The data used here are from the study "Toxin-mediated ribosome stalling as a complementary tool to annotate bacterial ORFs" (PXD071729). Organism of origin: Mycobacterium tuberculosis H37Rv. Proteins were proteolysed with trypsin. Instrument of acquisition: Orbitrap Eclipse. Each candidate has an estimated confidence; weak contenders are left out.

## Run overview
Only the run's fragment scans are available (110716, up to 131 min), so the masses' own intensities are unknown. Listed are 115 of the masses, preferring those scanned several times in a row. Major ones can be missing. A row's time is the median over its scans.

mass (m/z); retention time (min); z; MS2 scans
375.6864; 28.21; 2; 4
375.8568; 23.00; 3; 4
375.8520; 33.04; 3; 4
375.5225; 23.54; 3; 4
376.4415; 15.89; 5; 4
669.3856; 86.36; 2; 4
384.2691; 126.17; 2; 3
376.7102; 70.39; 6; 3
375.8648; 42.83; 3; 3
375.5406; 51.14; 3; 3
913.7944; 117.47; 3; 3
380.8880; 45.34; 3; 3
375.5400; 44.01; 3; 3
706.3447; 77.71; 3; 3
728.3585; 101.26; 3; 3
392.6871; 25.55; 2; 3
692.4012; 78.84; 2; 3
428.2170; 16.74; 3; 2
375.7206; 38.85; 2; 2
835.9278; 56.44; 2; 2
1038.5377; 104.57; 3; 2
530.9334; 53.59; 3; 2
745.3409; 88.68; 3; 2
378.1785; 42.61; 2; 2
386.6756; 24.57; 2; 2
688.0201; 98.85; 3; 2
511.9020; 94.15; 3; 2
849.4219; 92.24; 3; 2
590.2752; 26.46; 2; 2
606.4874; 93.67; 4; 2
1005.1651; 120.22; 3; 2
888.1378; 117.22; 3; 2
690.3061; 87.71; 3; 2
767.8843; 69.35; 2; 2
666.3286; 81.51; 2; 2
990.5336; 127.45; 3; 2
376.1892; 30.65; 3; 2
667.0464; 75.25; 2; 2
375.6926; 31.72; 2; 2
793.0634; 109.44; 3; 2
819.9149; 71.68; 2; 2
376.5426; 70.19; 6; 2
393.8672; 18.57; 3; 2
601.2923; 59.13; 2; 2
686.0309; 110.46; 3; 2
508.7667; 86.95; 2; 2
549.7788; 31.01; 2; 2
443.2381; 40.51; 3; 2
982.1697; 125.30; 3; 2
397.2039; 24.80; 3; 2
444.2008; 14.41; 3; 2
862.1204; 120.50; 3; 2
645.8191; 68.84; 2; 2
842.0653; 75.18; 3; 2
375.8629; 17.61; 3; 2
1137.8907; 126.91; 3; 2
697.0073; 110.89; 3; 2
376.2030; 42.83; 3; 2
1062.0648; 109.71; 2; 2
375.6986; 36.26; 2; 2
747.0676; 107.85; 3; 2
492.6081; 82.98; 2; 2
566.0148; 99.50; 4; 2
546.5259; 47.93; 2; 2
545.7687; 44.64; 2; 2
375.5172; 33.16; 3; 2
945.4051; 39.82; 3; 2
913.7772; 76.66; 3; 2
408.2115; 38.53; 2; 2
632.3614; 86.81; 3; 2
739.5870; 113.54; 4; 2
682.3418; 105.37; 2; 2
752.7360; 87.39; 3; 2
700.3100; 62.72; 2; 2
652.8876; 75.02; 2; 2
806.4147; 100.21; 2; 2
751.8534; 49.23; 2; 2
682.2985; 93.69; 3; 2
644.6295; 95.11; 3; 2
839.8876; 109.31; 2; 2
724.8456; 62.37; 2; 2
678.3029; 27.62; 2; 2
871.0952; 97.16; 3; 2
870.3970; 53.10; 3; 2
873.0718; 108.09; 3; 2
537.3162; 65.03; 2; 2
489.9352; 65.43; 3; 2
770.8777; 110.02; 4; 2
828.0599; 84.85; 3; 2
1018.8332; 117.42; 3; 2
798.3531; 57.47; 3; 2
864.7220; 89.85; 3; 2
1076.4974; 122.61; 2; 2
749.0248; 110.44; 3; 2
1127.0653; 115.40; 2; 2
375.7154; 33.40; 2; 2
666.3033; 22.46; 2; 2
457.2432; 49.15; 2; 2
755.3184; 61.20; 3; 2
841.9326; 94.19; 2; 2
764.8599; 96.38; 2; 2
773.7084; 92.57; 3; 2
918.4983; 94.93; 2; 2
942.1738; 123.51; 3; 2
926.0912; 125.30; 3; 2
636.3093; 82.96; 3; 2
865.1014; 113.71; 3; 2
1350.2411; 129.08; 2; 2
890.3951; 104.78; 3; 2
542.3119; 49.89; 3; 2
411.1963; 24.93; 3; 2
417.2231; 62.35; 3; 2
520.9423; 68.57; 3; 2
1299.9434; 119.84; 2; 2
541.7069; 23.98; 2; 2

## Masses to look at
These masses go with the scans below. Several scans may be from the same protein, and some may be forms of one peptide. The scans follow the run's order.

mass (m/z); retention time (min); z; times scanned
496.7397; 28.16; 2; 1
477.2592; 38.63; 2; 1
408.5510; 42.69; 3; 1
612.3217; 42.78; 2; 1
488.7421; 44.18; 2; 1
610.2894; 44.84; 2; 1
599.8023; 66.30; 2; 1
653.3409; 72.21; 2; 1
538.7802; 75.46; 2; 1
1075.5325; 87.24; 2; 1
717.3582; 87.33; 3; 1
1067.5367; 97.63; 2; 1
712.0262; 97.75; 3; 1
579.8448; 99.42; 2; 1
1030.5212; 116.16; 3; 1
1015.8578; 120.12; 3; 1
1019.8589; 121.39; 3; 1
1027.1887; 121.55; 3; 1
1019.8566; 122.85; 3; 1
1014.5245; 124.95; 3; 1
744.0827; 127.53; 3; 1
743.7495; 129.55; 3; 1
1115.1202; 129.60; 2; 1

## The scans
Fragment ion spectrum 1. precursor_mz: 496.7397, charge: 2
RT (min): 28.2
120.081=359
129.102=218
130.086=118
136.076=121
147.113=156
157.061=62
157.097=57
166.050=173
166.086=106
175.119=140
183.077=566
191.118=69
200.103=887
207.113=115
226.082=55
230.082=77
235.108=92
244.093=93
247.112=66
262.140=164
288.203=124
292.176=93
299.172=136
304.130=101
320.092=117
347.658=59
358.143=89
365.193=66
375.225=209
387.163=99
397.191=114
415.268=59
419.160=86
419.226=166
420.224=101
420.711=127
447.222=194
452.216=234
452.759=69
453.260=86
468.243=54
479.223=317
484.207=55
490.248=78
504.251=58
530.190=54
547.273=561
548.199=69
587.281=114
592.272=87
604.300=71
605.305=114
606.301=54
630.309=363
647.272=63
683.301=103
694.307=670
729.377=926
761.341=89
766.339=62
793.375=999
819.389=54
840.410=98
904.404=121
Candidates:
  AQVM(+15.99)GDLDK, confident, 99%
Protein: ESX-1 secretion-associated protein EspE (espE, P9WJD3)
Peak labels:
y1-H2O	129.10
y1-NH3	130.09
y1	147.11
b2-NH3	183.08
b2	200.10
int. VM(+15.99)	247.11
y2	262.14
b3	299.17
int. M(+15.99)GD	320.09
y6++	347.66
y7-CH4SO++	365.19
y3	375.23
y7++	397.19
int. VM(+15.99)GD	419.16
y8-H2O++	452.22
y4	490.25
y5	547.27
y6-CH4SO	630.31
y6	694.31
y7-CH4SO	729.38
y7	793.38
y8-NH3	904.40

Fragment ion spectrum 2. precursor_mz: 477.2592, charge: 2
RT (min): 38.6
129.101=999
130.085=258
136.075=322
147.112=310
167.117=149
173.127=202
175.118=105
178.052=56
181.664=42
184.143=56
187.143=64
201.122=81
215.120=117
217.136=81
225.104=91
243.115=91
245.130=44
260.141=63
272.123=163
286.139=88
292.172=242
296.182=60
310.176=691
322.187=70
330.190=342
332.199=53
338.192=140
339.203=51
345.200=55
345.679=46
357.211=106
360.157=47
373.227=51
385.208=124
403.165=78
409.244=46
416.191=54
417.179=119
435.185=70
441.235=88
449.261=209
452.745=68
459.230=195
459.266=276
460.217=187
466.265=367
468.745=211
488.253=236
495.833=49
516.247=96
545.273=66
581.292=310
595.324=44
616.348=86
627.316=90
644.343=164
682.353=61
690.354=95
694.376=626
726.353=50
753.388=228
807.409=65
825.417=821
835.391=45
Candidates:
  KMIDGVYK, confident, 99%
Protein: ESX-1 secretion-associated protein EspE (espE, P9WJD3)
Peak labels:
y1-H2O	129.10
y1-NH3	130.09
imm. Y	136.08
y1	147.11
int. MI-CO	217.14
b2-NH3	243.12
int. MI	245.13
b2	260.14
int. DGV	272.12
int. IDG	286.14
y2	310.18
int. MID	360.16
b3	373.23
int. IDGV	385.21
y3	409.24
int. MIDG	417.18
int. DGVY	435.19
y4	466.27
precursor-NH3++	468.75
b4	488.25
b5	545.27
y5	581.29
a6	616.35
b6-NH3	627.32
b6	644.34
y6	694.38
b7	807.41
y7	825.42

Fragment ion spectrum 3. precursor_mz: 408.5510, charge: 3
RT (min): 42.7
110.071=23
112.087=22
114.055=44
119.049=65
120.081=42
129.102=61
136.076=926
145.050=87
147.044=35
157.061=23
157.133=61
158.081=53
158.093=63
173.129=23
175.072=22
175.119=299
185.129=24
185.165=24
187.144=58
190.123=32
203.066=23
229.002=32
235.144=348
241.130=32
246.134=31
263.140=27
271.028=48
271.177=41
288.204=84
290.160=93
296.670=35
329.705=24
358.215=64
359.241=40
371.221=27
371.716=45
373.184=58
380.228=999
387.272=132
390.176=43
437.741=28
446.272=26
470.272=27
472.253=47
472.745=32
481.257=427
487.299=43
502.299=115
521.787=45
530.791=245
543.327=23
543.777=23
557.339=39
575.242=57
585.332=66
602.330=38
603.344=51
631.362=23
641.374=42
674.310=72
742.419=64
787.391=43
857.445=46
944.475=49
Candidates:
  YVSDTRDVLR, confident, 99%
Protein: ESX-1 secretion-associated protein EspE (espE, P9WJD3)
Peak labels:
imm. R-NH3	112.09
imm. Y	136.08
y1-NH3	158.09
int. SD-CO	175.07
y1	175.12
int. SD	203.07
a2	235.14
b2	263.14
y2-NH3	271.18
y2	288.20
y5++	329.71
y6-H2O++	371.22
y6-NH3++	371.72
int. DTR	373.18
y6++	380.23
y3	387.27
y7++	437.74
y8-H2O++	472.25
y8-NH3++	472.75
y8++	481.26
y4	502.30
y9-H2O++	521.79
y9++	530.79
y5-NH3	641.37
y6-NH3	742.42
y7-NH3	857.45
y8-NH3	944.48

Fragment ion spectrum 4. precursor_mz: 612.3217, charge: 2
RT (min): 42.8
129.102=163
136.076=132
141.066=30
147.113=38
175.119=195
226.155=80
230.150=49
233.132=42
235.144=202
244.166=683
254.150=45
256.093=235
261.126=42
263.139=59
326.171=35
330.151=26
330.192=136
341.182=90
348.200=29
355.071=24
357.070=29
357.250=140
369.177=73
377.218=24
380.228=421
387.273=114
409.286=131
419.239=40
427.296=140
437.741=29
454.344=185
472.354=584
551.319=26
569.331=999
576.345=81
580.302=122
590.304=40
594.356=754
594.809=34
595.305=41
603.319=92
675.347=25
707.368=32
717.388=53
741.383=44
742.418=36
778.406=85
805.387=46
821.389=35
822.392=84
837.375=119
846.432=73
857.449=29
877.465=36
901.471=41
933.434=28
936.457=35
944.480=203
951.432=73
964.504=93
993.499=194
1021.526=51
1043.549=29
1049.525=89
Same neutral mass as scan 3, at another charge and at about the same time. The peaks in common include that scan's b2, y1, y3, y6++ and y7++.
Candidates:
  YVSDTRDVLR, confident, 99%
Protein: ESX-1 secretion-associated protein EspE (espE, P9WJD3)
Peak labels:
imm. Y	136.08
y1	175.12
a2	235.14
b2	263.14
y6++	380.23
y3	387.27
y7++	437.74
precursor-H2O++	603.32
y6-NH3	742.42
b7	837.38
y7-NH3	857.45
y8-NH3	944.48
a9	1021.53
y9-NH3	1043.55
b9	1049.53

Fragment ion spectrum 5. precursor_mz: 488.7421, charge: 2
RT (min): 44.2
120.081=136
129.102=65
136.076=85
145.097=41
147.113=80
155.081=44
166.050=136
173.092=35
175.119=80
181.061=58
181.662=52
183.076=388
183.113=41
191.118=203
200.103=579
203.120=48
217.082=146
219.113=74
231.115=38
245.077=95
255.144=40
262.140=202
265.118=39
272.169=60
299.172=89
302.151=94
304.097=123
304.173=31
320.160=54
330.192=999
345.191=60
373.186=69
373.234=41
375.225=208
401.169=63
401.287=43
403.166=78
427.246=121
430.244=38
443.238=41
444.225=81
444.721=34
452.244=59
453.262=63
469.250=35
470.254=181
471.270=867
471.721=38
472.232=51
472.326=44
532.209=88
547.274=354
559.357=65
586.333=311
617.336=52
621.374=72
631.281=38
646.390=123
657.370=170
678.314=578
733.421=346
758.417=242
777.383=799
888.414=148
Compared with scan 1, the neutral mass is about 16.00 Da lighter. Shared peaks include scan 1's b2, b3, y1, y2, y3 and y5. Shifted by that mass: that scan's y6 to 678.31, y7 to 777.38.
Candidates:
  AQVMGDLDK, confident, 99%
Protein: ESX-1 secretion-associated protein EspE (espE, P9WJD3)
Peak labels:
y1-H2O	129.10
y1	147.11
b2-NH3	183.08
b2	200.10
y2	262.14
b3	299.17
int. MGD	304.10
y3	375.23
int. GDLD	401.17
int. VMGD	403.17
y5	547.27
y6	678.31
y7	777.38
y8-NH3	888.41
Probably co-isolated: AFTAVGGTPR [z=2] - y1 175.12, b2 219.11, b3 320.16, y4 430.24, y6 586.33, y7 657.37, y8 758.42

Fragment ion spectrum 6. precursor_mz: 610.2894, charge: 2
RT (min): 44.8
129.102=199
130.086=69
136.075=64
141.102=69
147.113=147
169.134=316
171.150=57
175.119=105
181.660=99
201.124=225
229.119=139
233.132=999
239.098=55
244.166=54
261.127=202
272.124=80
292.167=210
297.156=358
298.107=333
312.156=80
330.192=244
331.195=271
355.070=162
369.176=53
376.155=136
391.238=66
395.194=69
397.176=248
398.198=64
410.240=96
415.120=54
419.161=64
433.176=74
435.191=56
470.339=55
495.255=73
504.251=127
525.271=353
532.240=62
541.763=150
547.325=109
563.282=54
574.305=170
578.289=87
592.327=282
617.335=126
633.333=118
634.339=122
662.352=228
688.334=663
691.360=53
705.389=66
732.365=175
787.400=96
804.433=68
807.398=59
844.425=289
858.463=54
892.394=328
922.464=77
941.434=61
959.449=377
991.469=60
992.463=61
Candidates:
  M(+15.99)IDGVYKVC(+47.98)K, probable, 90%
Protein: ESX-1 secretion-associated protein EspE (espE, P9WJD3)
Peak labels:
y1-H2O	129.10
y1-NH3	130.09
imm. Y	136.08
y1	147.11
int. ID-CO	201.12
int. ID	229.12
a2	233.13
b2	261.13
int. DGV	272.12
int. YK	292.17
y2	298.11
b3-CH4SO	312.16
b4-CH4SO	369.18
b3	376.16
y3	397.18
b4	433.18
int. DGVY	435.19
a5	504.25
y4	525.27
b5	532.24
precursor-CH4SO++	578.29
y5	688.33
y6	787.40
y7	844.43
b8	922.46
y8-H2O	941.43
y8	959.45

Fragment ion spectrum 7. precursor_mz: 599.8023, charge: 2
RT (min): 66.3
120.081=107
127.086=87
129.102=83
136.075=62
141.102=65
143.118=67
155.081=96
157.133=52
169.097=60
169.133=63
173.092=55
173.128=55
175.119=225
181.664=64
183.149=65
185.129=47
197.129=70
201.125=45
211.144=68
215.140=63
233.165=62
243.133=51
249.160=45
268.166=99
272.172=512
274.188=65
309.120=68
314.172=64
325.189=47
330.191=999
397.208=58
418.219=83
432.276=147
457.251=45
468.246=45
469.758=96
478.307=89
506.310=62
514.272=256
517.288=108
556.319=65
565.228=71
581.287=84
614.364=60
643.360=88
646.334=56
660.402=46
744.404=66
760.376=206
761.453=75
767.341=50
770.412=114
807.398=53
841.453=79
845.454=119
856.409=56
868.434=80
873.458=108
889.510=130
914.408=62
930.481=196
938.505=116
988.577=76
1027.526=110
Candidates:
  GNPGLNEVGWR, confident, 99%
Protein: Bifunctional protein Rv2228c (Rv2228c, P9WLH5)
Peak labels:
y1	175.12
int. PGL	268.17
b4-NH3	309.12
y3	418.22
y9++	514.27
y4	517.29
y5	646.33
y6	760.38
y7	873.46
y8	930.48
y9	1027.53

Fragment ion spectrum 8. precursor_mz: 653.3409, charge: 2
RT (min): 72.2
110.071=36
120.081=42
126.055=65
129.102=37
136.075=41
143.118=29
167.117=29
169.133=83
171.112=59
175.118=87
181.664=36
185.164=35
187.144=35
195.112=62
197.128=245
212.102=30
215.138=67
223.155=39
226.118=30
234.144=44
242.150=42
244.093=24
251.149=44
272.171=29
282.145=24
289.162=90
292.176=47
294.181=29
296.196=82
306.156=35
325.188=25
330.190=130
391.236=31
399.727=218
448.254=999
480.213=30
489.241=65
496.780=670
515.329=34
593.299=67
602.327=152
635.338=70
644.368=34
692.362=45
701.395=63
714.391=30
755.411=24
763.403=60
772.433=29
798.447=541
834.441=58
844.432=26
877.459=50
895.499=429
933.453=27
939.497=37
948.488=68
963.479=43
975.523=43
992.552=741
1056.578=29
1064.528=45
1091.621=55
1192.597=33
Candidates:
  LGATEAAVLMDSK, probable, 90%
Protein: Bifunctional protein Rv2228c (Rv2228c, P9WLH5)
Peak labels:
y1-H2O	129.10
a2	143.12
b2	171.11
y2	234.14
b3	242.15
b4-H2O	325.19
y4	480.21
y5	593.30
y6	692.36
y7	763.40
y8	834.44
b10-H2O	939.50
y9	963.48
y10	1064.53
y12	1192.60
Probably co-isolated: LTVPPPVIAENR [z=2] - y1 175.12, b2 215.14, y2 289.16, y4 489.24, y5 602.33, y6 701.40, y7 798.45, y8 895.50, y9 992.55, y10 1091.62

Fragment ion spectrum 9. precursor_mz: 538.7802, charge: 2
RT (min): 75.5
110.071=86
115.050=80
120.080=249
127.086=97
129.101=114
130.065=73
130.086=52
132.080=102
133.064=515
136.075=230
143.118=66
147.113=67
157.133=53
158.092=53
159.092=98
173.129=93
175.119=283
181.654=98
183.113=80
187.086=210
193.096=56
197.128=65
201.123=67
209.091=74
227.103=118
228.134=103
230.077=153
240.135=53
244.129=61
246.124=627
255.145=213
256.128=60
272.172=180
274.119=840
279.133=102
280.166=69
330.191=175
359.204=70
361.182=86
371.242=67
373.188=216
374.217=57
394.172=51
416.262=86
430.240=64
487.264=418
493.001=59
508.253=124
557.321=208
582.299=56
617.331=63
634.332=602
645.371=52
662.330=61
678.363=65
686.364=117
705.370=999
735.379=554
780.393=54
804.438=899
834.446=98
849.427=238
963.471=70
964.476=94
Candidates:
  INYEWVPR, confident, 99%
Protein: Bifunctional protein Rv2228c (Rv2228c, P9WLH5)
Peak labels:
imm. Y	136.08
y1-NH3	158.09
imm. W	159.09
y1	175.12
b2	228.13
y2-NH3	255.15
y2	272.17
y3	371.24
b3-H2O	373.19
y4	557.32
y5	686.36
y6	849.43
y7	963.47
Probably co-isolated: SWVAFGASPR [z=2] - b2 274.12, y3 359.20, y4 430.24, y5 487.26, y6 634.33, y7 705.37, y8 804.44

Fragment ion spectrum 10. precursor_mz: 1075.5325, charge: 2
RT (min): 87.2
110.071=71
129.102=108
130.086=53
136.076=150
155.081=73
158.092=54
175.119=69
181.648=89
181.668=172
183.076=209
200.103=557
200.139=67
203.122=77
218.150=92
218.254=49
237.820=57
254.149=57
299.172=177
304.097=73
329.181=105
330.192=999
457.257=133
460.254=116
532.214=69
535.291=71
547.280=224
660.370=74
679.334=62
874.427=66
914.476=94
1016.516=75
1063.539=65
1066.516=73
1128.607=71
Candidates:
  AQVM(+15.99)GDLDKLTGNMISNQAK, likely, 65%
  AQVMGDLDKLTGNM(+15.99)ISNQAK, unlikely, 20%
The fragments leave the site open.
Protein: ESX-1 secretion-associated protein EspE (espE, P9WJD3)
Peak labels, taking the likeliest candidate:
y1-H2O	129.10
y1-NH3	130.09
b2-NH3	183.08
b2	200.10
y2-H2O	200.14
y2	218.15
b3	299.17
y3-NH3	329.18
y4	460.25
y5	547.28
y6	660.37
y10	1063.54
precursor-H2O++	1066.52

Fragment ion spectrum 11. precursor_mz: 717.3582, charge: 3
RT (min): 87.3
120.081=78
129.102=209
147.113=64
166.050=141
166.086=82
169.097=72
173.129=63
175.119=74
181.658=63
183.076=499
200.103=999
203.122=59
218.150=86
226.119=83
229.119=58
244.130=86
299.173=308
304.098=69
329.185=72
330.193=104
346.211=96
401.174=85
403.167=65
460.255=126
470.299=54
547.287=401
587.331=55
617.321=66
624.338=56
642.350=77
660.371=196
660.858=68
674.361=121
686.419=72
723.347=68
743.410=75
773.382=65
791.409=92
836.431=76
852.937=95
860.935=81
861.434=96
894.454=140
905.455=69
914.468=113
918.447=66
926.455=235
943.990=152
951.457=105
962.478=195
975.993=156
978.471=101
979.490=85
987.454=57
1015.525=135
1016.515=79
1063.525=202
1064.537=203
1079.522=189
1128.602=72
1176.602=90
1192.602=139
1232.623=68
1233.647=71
Against scan 1, this peptide measures about 1157.59 Da heavier. The peaks in common include that scan's b2, b3 and y1. Moved by the same mass, divided by the ion's charge: that scan's y6++ to 926.46 (y17++ here), y7++ to 975.99 (y18++ here).
Candidates:
  AQVM(+15.99)GDLDKLTGNMISNQAK, probable, 95%
Protein: ESX-1 secretion-associated protein EspE (espE, P9WJD3)
Peak labels:
y1-H2O	129.10
y1	147.11
b2-NH3	183.08
b2	200.10
y2	218.15
int. DL	229.12
int. DK	244.13
b3	299.17
y3-NH3	329.19
y3	346.21
y4	460.26
int. LDKL	470.30
y5	547.29
y6	660.37
y7	791.41
y16++	852.94
y17-CH4SO++	894.45
y8	905.46
y17++	926.46
y18-CH4SO++	943.99
y9	962.48
y18++	975.99
y10	1063.53
y11	1176.60
Probably co-isolated: TVPALDIDAYAQR [z=2] - y1 175.12, y6 723.35, y7 836.43, y8 951.46, y9 1064.54

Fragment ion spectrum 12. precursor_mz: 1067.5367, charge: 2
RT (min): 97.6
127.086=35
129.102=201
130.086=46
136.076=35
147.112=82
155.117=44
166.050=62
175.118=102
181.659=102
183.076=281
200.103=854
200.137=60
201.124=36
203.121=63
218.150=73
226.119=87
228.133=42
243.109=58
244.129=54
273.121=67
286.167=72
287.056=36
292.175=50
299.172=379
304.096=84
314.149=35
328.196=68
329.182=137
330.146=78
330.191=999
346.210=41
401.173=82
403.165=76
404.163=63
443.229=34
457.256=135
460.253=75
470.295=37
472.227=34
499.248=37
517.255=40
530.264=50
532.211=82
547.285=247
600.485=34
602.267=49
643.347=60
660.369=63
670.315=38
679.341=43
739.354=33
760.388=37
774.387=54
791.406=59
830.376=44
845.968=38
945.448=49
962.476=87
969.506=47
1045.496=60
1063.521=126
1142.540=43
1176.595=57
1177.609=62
Compared with scan 11, this peptide measures about 15.99 Da lighter. Shared peaks include scan 11's y3, y4, y5, y6, y7, y9, y10 and y11.
Candidates:
  AQVMGDLDKLTGNMISNQAK, confident, 99%
Protein: ESX-1 secretion-associated protein EspE (espE, P9WJD3)
Peak labels:
y1-H2O	129.10
y1-NH3	130.09
y1	147.11
b2-NH3	183.08
b2	200.10
y2-NH3	201.12
y2	218.15
int. QV	228.13
int. NQ	243.11
int. DK	244.13
int. TGN	273.12
b3	299.17
int. MGD	304.10
int. NQA	314.15
y3-H2O	328.20
y3-NH3	329.18
y3	346.21
int. VMGD	403.17
int. TGNM	404.16
y4-NH3	443.23
y4	460.25
int. LDKL	470.30
y5-NH3	530.26
y5	547.29
b6	602.27
y6-NH3	643.35
y6	660.37
y7-NH3	774.39
y7	791.41
b8	830.38
y9-NH3	945.45
y9	962.48
y10-H2O	1045.50
y10	1063.52
y11	1176.60

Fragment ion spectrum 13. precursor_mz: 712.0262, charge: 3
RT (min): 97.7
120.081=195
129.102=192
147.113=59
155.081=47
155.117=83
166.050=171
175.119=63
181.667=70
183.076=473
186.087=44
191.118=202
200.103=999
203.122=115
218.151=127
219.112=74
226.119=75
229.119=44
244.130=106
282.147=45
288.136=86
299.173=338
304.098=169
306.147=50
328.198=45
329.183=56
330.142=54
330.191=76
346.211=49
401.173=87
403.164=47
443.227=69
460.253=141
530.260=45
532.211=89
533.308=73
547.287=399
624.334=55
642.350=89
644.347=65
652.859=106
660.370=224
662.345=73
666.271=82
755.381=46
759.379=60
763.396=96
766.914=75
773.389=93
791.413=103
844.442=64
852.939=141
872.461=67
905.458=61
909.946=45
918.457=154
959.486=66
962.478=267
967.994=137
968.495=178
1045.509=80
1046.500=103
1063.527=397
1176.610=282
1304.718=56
Same neutral mass as scan 12, in a different charge state and at about the same time. Shared peaks include that scan's y3, y4, y5, y6, y7, y9, y10 and y11.
Candidates:
  AQVMGDLDKLTGNMISNQAK, confident, 99%
Protein: ESX-1 secretion-associated protein EspE (espE, P9WJD3)
Peak labels:
y1-H2O	129.10
y1	147.11
b2-NH3	183.08
b2	200.10
y2	218.15
int. DL	229.12
int. DK	244.13
b3-NH3	282.15
b3	299.17
int. MGD	304.10
y3-H2O	328.20
y3-NH3	329.18
int. SNQ	330.14
y3	346.21
int. VMGD	403.16
y4-NH3	443.23
y4	460.25
y5-NH3	530.26
y5	547.29
y12-NH3++	644.35
y12++	652.86
y6	660.37
y14++	766.91
y7	791.41
y16++	852.94
y8	905.46
y17-NH3++	909.95
y17++	918.46
y18-NH3++	959.49
y9	962.48
y18++	967.99
y18++ M+1	968.50
y10-H2O	1045.51
y10-NH3	1046.50
y10	1063.53
y11	1176.61
y12	1304.72

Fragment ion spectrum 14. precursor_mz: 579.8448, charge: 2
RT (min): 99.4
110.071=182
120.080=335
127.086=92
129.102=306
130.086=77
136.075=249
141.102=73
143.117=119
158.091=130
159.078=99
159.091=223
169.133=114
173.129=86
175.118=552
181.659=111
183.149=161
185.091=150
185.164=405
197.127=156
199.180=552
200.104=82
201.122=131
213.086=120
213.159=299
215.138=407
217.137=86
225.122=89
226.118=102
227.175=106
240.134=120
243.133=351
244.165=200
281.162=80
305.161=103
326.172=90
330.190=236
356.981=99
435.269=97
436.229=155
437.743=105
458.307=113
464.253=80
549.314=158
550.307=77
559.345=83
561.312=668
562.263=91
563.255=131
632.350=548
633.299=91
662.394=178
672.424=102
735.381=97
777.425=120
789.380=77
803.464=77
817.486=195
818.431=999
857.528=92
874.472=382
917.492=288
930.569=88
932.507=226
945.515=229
Candidates:
  LIEMLTTLPK, probable, 90%
Protein: ESX-1 secretion-associated protein EspE (espE, P9WJD3)
Peak labels:
y1-H2O	129.10
y1-NH3	130.09
a2	199.18
b2	227.18
y2	244.17
y5	559.35
y6	672.42
y7	803.46
y8	932.51
Probably co-isolated: VLAPDLIGFGR [z=2] - y1 175.12, b2 213.16, y4 436.23, y5 549.31, y6 662.39, y7 777.43, y8 874.47, y9 945.52

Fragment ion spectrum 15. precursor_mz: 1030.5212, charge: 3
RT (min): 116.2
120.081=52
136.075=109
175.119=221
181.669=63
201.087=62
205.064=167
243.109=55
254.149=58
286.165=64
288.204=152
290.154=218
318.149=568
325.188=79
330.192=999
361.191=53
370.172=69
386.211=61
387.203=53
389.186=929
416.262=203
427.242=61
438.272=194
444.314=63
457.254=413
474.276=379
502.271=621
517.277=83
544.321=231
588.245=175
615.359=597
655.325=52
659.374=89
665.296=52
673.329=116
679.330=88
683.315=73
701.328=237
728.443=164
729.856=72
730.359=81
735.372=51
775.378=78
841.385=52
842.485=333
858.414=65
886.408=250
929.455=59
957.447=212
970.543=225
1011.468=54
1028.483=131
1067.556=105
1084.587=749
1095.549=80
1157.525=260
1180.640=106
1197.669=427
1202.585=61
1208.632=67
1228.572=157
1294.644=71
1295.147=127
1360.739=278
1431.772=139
Candidates:
  M(+15.99)GLAIPGTNW(+31.99)IGQAAEAYLNQNIAQQLR, likely, 75%
Protein: ESX-1 secretion-associated protein EspE (espE, P9WJD3), if the peptide is right
Peak labels:
imm. Y	136.08
y1	175.12
int. AE	201.09
b2	205.06
int. NQ	243.11
b3-CH4SO	254.15
y2	288.20
a3	290.15
b3	318.15
b4-CH4SO	325.19
a4	361.19
int. PGTN	370.17
b4	389.19
y3	416.26
b5-CH4SO	438.27
a5	474.28
b5	502.27
y4	544.32
int. PGTNW(+31.99)	588.25
y5	615.36
int. PGTNW(+31.99)I	701.33
y6	728.44
y7	842.49
y8	970.54
y9-NH3	1067.56
y9	1084.59
y10-NH3	1180.64
y10	1197.67
b11	1202.59
y23++	1294.64
y23++ M+1	1295.15
y11	1360.74
y12	1431.77

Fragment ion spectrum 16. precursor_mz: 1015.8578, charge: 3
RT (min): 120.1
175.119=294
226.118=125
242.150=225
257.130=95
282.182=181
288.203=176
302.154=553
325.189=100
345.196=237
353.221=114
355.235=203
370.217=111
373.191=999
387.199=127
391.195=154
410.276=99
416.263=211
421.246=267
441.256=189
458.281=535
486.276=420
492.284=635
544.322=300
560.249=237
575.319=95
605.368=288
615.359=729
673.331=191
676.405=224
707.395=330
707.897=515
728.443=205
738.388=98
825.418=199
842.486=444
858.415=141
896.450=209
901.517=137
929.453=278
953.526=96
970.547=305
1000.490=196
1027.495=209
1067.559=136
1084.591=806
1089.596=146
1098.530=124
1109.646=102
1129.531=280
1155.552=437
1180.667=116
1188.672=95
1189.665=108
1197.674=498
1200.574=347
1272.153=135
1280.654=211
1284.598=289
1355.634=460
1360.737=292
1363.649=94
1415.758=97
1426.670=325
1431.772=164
Candidates:
  MGLAIPGTNW(+3.99)IGQAAEAYLNQNIAQQLR, likely, 75%
Protein: ESX-1 secretion-associated protein EspE (espE, P9WJD3), if the peptide is right
Peak labels:
y1	175.12
int. QL	242.15
int. AIP	282.18
y2	288.20
b3	302.15
a4	345.20
int. GLAI	355.24
b4	373.19
int. YLN	391.20
y3	416.26
a5	458.28
b5	486.28
y4	544.32
int. PGTNW(+3.99)	560.25
y5	615.36
int. PGTNW(+3.99)I	673.33
y6	728.44
y7	842.49
y8-NH3	953.53
y8	970.55
y9-NH3	1067.56
y9	1084.59
y10	1197.67
y23++	1280.65
y11	1360.74
y12	1431.77

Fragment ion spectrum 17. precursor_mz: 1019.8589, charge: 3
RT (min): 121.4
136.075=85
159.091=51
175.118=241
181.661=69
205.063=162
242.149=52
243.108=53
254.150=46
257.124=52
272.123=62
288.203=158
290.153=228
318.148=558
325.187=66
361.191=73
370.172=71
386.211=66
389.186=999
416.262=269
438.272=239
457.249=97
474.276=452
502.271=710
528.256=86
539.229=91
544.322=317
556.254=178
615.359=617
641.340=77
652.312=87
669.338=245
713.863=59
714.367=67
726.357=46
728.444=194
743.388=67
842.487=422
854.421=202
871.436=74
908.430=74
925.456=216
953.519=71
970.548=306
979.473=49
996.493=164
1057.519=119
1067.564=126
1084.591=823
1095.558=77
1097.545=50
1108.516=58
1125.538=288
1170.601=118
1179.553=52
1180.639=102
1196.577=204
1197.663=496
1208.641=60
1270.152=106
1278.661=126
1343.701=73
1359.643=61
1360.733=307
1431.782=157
Candidates:
  M(+15.99)GLAIPGTNWIGQAAEAYLNQNIAQQLR, confident, 99%
Protein: ESX-1 secretion-associated protein EspE (espE, P9WJD3)
Peak labels:
imm. Y	136.08
imm. W	159.09
y1	175.12
b2	205.06
int. QL	242.15
int. NQ	243.11
b3-CH4SO	254.15
int. QQ	257.12
int. AAE	272.12
y2	288.20
a3	290.15
b3	318.15
b4-CH4SO	325.19
a4	361.19
int. PGTN	370.17
b4	389.19
y3	416.26
b5-CH4SO	438.27
a5	474.28
b5	502.27
y4	544.32
int. PGTNW	556.25
y5	615.36
int. PGTNWI	669.34
y6	728.44
y7	842.49
b9-NH3	854.42
b9	871.44
y8-NH3	953.52
y8	970.55
b10	1057.52
y9-NH3	1067.56
y9	1084.59
b11	1170.60
y10-NH3	1180.64
y10	1197.66
y23-NH3++	1270.15
y23++	1278.66
y11-NH3	1343.70
y11	1360.73
y12	1431.78

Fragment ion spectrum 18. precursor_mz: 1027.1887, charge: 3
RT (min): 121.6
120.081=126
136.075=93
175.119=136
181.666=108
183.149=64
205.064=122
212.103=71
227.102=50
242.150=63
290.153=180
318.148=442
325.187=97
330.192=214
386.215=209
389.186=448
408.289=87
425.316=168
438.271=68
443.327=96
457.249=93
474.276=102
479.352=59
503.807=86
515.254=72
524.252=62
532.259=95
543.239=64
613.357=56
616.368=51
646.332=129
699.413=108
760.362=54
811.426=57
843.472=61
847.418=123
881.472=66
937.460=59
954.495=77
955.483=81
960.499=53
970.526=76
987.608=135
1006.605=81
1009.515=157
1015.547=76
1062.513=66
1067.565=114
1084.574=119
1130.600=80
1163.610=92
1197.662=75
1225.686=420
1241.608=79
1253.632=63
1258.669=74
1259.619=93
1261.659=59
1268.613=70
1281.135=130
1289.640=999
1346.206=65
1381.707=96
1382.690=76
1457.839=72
Candidates:
  M(+15.99)GLAIPGTNWIGQAAEAYLNQNIAQQLR, carrying a sodium ion in place of a proton (+21.982 Da) at an undetermined site, possible, 40%
Protein: ESX-1 secretion-associated protein EspE (espE, P9WJD3), if the peptide is right
Peak labels:
imm. Y	136.08
y1	175.12
b2	205.06
int. QL	242.15
a3	290.15
b3	318.15
b4-CH4SO	325.19
b4	389.19
b5-CH4SO	438.27
y17++	955.48
y8	970.53
y9-NH3	1067.57
y9	1084.57
y10	1197.66
y23-NH3++	1281.14
y23++	1289.64
y24++	1346.21
y25++	1381.71

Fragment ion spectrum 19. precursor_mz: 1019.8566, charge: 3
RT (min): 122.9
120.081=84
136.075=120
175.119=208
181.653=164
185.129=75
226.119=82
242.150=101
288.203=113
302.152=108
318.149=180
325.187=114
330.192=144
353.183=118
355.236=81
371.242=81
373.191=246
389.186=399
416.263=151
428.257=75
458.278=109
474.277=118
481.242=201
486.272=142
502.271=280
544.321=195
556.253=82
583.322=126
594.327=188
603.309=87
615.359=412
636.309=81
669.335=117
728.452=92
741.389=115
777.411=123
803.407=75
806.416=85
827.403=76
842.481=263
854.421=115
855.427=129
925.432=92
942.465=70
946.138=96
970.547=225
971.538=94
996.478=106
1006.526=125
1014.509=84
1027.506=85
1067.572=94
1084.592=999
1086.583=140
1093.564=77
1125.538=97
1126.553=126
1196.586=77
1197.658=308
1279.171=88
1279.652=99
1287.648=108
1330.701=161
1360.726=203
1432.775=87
The same precursor as scan 17. The peaks in common include that scan's y4, y5, y6, y7, y8, y9, y10 and y11.
Candidates:
  M(+15.99)GLAIPGTNWIGQAAEAYLNQNIAQQLR, confident, 99%
Protein: ESX-1 secretion-associated protein EspE (espE, P9WJD3)
Peak labels:
imm. Y	136.08
y1	175.12
int. LA	185.13
int. QL	242.15
y2	288.20
b3	318.15
b4-CH4SO	325.19
int. GLAI	355.24
b4	389.19
y3	416.26
a5	474.28
b5	502.27
y4	544.32
int. PGTNW	556.25
y5	615.36
int. PGTNWI	669.34
y6	728.45
y7	842.48
b9-NH3	854.42
y8	970.55
y9-NH3	1067.57
y9	1084.59
y10	1197.66
y11	1360.73

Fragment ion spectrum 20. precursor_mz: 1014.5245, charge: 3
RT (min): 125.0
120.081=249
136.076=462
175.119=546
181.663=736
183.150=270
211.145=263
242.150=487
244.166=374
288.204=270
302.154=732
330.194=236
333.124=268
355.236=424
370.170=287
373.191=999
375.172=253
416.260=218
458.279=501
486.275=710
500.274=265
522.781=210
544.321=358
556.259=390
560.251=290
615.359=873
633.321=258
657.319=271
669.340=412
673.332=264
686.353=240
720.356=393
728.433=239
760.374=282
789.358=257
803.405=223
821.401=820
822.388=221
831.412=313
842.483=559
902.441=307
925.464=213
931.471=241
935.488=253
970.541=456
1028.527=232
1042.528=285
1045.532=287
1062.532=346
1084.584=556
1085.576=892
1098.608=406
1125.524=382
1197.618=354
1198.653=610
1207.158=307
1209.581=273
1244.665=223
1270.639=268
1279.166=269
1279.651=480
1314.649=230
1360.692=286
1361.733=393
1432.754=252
Against scan 19, this peptide measures about 16.00 Da lighter. Recurring here: that scan's y1, y2, y3, y4, y5, y7, y8 and y9. Shifted by that mass: scan 19's b3 to 302.15, b4 to 373.19, b5 to 486.28.
Candidates:
  MGLAIPGTNWIGQAAEAYLNQNIAQQLR, probable, 90%
Protein: ESX-1 secretion-associated protein EspE (espE, P9WJD3)
Peak labels:
imm. Y	136.08
y1	175.12
int. GLA	242.15
y2	288.20
b3	302.15
int. GLAI	355.24
int. PGTN	370.17
b4	373.19
y3	416.26
a5	458.28
b5	486.28
y4	544.32
y5	615.36
y6	728.43
y7	842.48
y17-H2O++	935.49
y8	970.54
y9	1084.58
Probably co-isolated: GM(+15.99)QVLTVADLLASDPIGPIEVGEDDLALM(+15.99)QLTSGSTGSPK [z=4] - y2 244.17, b3 333.12, y7 633.32, y8 720.36, y9 821.40, y12 1209.58

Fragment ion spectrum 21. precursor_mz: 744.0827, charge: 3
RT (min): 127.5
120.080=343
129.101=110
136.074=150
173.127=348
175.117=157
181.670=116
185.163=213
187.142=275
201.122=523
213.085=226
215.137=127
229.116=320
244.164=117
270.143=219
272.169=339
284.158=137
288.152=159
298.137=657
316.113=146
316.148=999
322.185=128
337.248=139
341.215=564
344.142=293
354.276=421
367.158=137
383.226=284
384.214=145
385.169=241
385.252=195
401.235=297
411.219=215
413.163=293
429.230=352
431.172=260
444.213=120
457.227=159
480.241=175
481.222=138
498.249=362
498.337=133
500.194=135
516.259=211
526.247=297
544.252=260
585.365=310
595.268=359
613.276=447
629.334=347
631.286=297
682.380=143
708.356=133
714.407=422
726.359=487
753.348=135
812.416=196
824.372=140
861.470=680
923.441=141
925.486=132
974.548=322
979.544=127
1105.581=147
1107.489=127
Candidates:
  FPGLPGLPSLPDIIDGLWPPK picked at isotope +1, likely, 65%
Protein: ESX-1 secretion-associated protein EspE (espE, P9WJD3), if the peptide is right
Peak labels:
imm. F	120.08
y1-H2O	129.10
y2	244.16
y3	341.22
b7	682.38
y7	812.42
b10	979.54

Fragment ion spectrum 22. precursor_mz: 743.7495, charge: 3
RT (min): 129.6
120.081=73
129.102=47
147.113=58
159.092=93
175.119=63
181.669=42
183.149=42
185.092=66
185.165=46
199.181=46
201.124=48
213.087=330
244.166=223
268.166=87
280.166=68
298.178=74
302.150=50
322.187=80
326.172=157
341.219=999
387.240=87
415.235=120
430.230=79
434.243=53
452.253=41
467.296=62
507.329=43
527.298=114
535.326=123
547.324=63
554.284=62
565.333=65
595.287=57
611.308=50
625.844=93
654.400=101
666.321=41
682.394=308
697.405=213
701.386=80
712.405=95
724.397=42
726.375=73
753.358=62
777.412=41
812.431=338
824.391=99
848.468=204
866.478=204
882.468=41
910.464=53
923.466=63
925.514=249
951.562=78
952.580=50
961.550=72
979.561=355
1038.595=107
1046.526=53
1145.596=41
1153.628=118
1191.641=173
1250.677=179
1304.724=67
Candidates:
  FPGLPGLPSLPDIIDGLWPPK, confident, 98%
Protein: ESX-1 secretion-associated protein EspE (espE, P9WJD3)
Peak labels:
imm. F	120.08
y1-H2O	129.10
y1	147.11
imm. W	159.09
int. PS	185.09
int. SL	201.12
int. PD	213.09
y2	244.17
int. PGL	268.17
int. LPS-H2O	280.17
int. LPS	298.18
b3	302.15
int. LPD	326.17
y3	341.22
a4	387.24
b4	415.24
int. PGLPS	452.25
y4	527.30
int. PGLPGL	535.33
int. PDIID	554.28
int. PGLPSL	565.33
int. PDIIDG	611.31
y11++	625.84
a7	654.40
b7	682.39
y6	697.41
y7	812.43
b9-H2O	848.47
b9	866.48
y8	925.51
a10	951.56
b10-H2O	961.55
b10	979.56
y9	1038.60
y10	1153.63
b12	1191.64
y11	1250.68
b13	1304.72

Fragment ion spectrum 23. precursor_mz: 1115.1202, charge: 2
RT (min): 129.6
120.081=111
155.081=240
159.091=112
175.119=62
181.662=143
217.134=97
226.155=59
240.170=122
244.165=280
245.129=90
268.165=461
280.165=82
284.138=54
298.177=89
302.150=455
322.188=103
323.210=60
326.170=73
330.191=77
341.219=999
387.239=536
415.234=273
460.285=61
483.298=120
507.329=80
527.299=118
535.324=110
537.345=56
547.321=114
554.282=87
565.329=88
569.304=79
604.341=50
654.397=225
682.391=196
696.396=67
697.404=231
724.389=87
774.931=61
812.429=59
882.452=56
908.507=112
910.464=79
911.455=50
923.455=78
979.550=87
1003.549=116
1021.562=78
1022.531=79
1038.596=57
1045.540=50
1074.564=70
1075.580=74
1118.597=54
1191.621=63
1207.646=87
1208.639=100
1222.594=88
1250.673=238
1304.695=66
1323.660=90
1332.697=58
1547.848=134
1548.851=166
The same neutral mass as scan 22, in a different charge state and at about the same time. The peaks in common include that scan's b10, y2, y3, y4, y6, y7, y9 and y11.
Candidates:
  FPGLPGLPSLPDIIDGLWPPK, confident, 99%
Protein: ESX-1 secretion-associated protein EspE (espE, P9WJD3)
Peak labels:
imm. F	120.08
int. PG	155.08
imm. W	159.09
a2	217.13
y2-H2O	226.16
y2	244.17
b2	245.13
int. PGL	268.17
int. LPS-H2O	280.17
b3-H2O	284.14
int. LPS	298.18
b3	302.15
y3-H2O	323.21
int. LPD	326.17
y3	341.22
a4	387.24
b4	415.23
y4	527.30
int. PGLPGL	535.32
int. PDIID	554.28
b6	569.30
a7	654.40
b7	682.39
y6	697.40
y7	812.43
b10	979.55
y9-NH3	1021.56
y9	1038.60
y11	1250.67
y14	1547.85
y14 M+1	1548.85

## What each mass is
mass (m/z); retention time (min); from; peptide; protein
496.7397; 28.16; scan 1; AQVM(+15.99)GDLDK; espE
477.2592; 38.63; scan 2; KMIDGVYK; espE
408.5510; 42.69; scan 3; YVSDTRDVLR; espE
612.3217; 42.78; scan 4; YVSDTRDVLR; espE
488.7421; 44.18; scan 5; AQVMGDLDK; espE
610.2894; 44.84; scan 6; M(+15.99)IDGVYKVC(+47.98)K; espE
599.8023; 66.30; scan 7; GNPGLNEVGWR; Rv2228c
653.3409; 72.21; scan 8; LGATEAAVLMDSK; Rv2228c
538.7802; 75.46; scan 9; INYEWVPR; Rv2228c
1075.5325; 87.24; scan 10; AQVM(+15.99)GDLDKLTGNMISNQAK (site uncertain); espE
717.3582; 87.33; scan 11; AQVM(+15.99)GDLDKLTGNMISNQAK; espE
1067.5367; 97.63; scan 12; AQVMGDLDKLTGNMISNQAK; espE
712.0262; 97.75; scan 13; AQVMGDLDKLTGNMISNQAK; espE
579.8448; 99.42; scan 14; LIEMLTTLPK; espE
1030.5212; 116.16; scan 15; M(+15.99)GLAIPGTNW(+31.99)IGQAAEAYLNQNIAQQLR (uncertain); espE, if the peptide is right
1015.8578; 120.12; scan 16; MGLAIPGTNW(+3.99)IGQAAEAYLNQNIAQQLR (uncertain); espE, if the peptide is right
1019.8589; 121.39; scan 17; M(+15.99)GLAIPGTNWIGQAAEAYLNQNIAQQLR; espE
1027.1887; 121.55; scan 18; M(+15.99)GLAIPGTNWIGQAAEAYLNQNIAQQLR and a sodium ion in place of a proton (+21.982 Da), position not fixed by the fragments (only a guess); espE, if the peptide is right
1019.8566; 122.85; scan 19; M(+15.99)GLAIPGTNWIGQAAEAYLNQNIAQQLR; espE
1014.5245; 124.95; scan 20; MGLAIPGTNWIGQAAEAYLNQNIAQQLR; espE
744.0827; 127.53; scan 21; FPGLPGLPSLPDIIDGLWPPK picked at isotope +1 (uncertain); espE, if the peptide is right
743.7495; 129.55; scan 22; FPGLPGLPSLPDIIDGLWPPK; espE
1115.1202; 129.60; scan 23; FPGLPGLPSLPDIIDGLWPPK; espE

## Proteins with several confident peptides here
- Scans 1, 2, 3, 4, 5, 6, 10, 11, 12, 13, 14, 17, 19, 20, 22 and 23: 8 peptides of ESX-1 secretion-associated protein EspE (espE, P9WJD3). These scans cover residues 47-104, 108-118 and 171-201 of its 402 residues. Scans 15, 16, 18 and 21 may belong here too.
- Scans 7, 8 and 9: 3 peptides of Bifunctional protein Rv2228c (Rv2228c, P9WLH5). These scans cover residues 63-75, 109-116 and 187-197 of its 364 residues.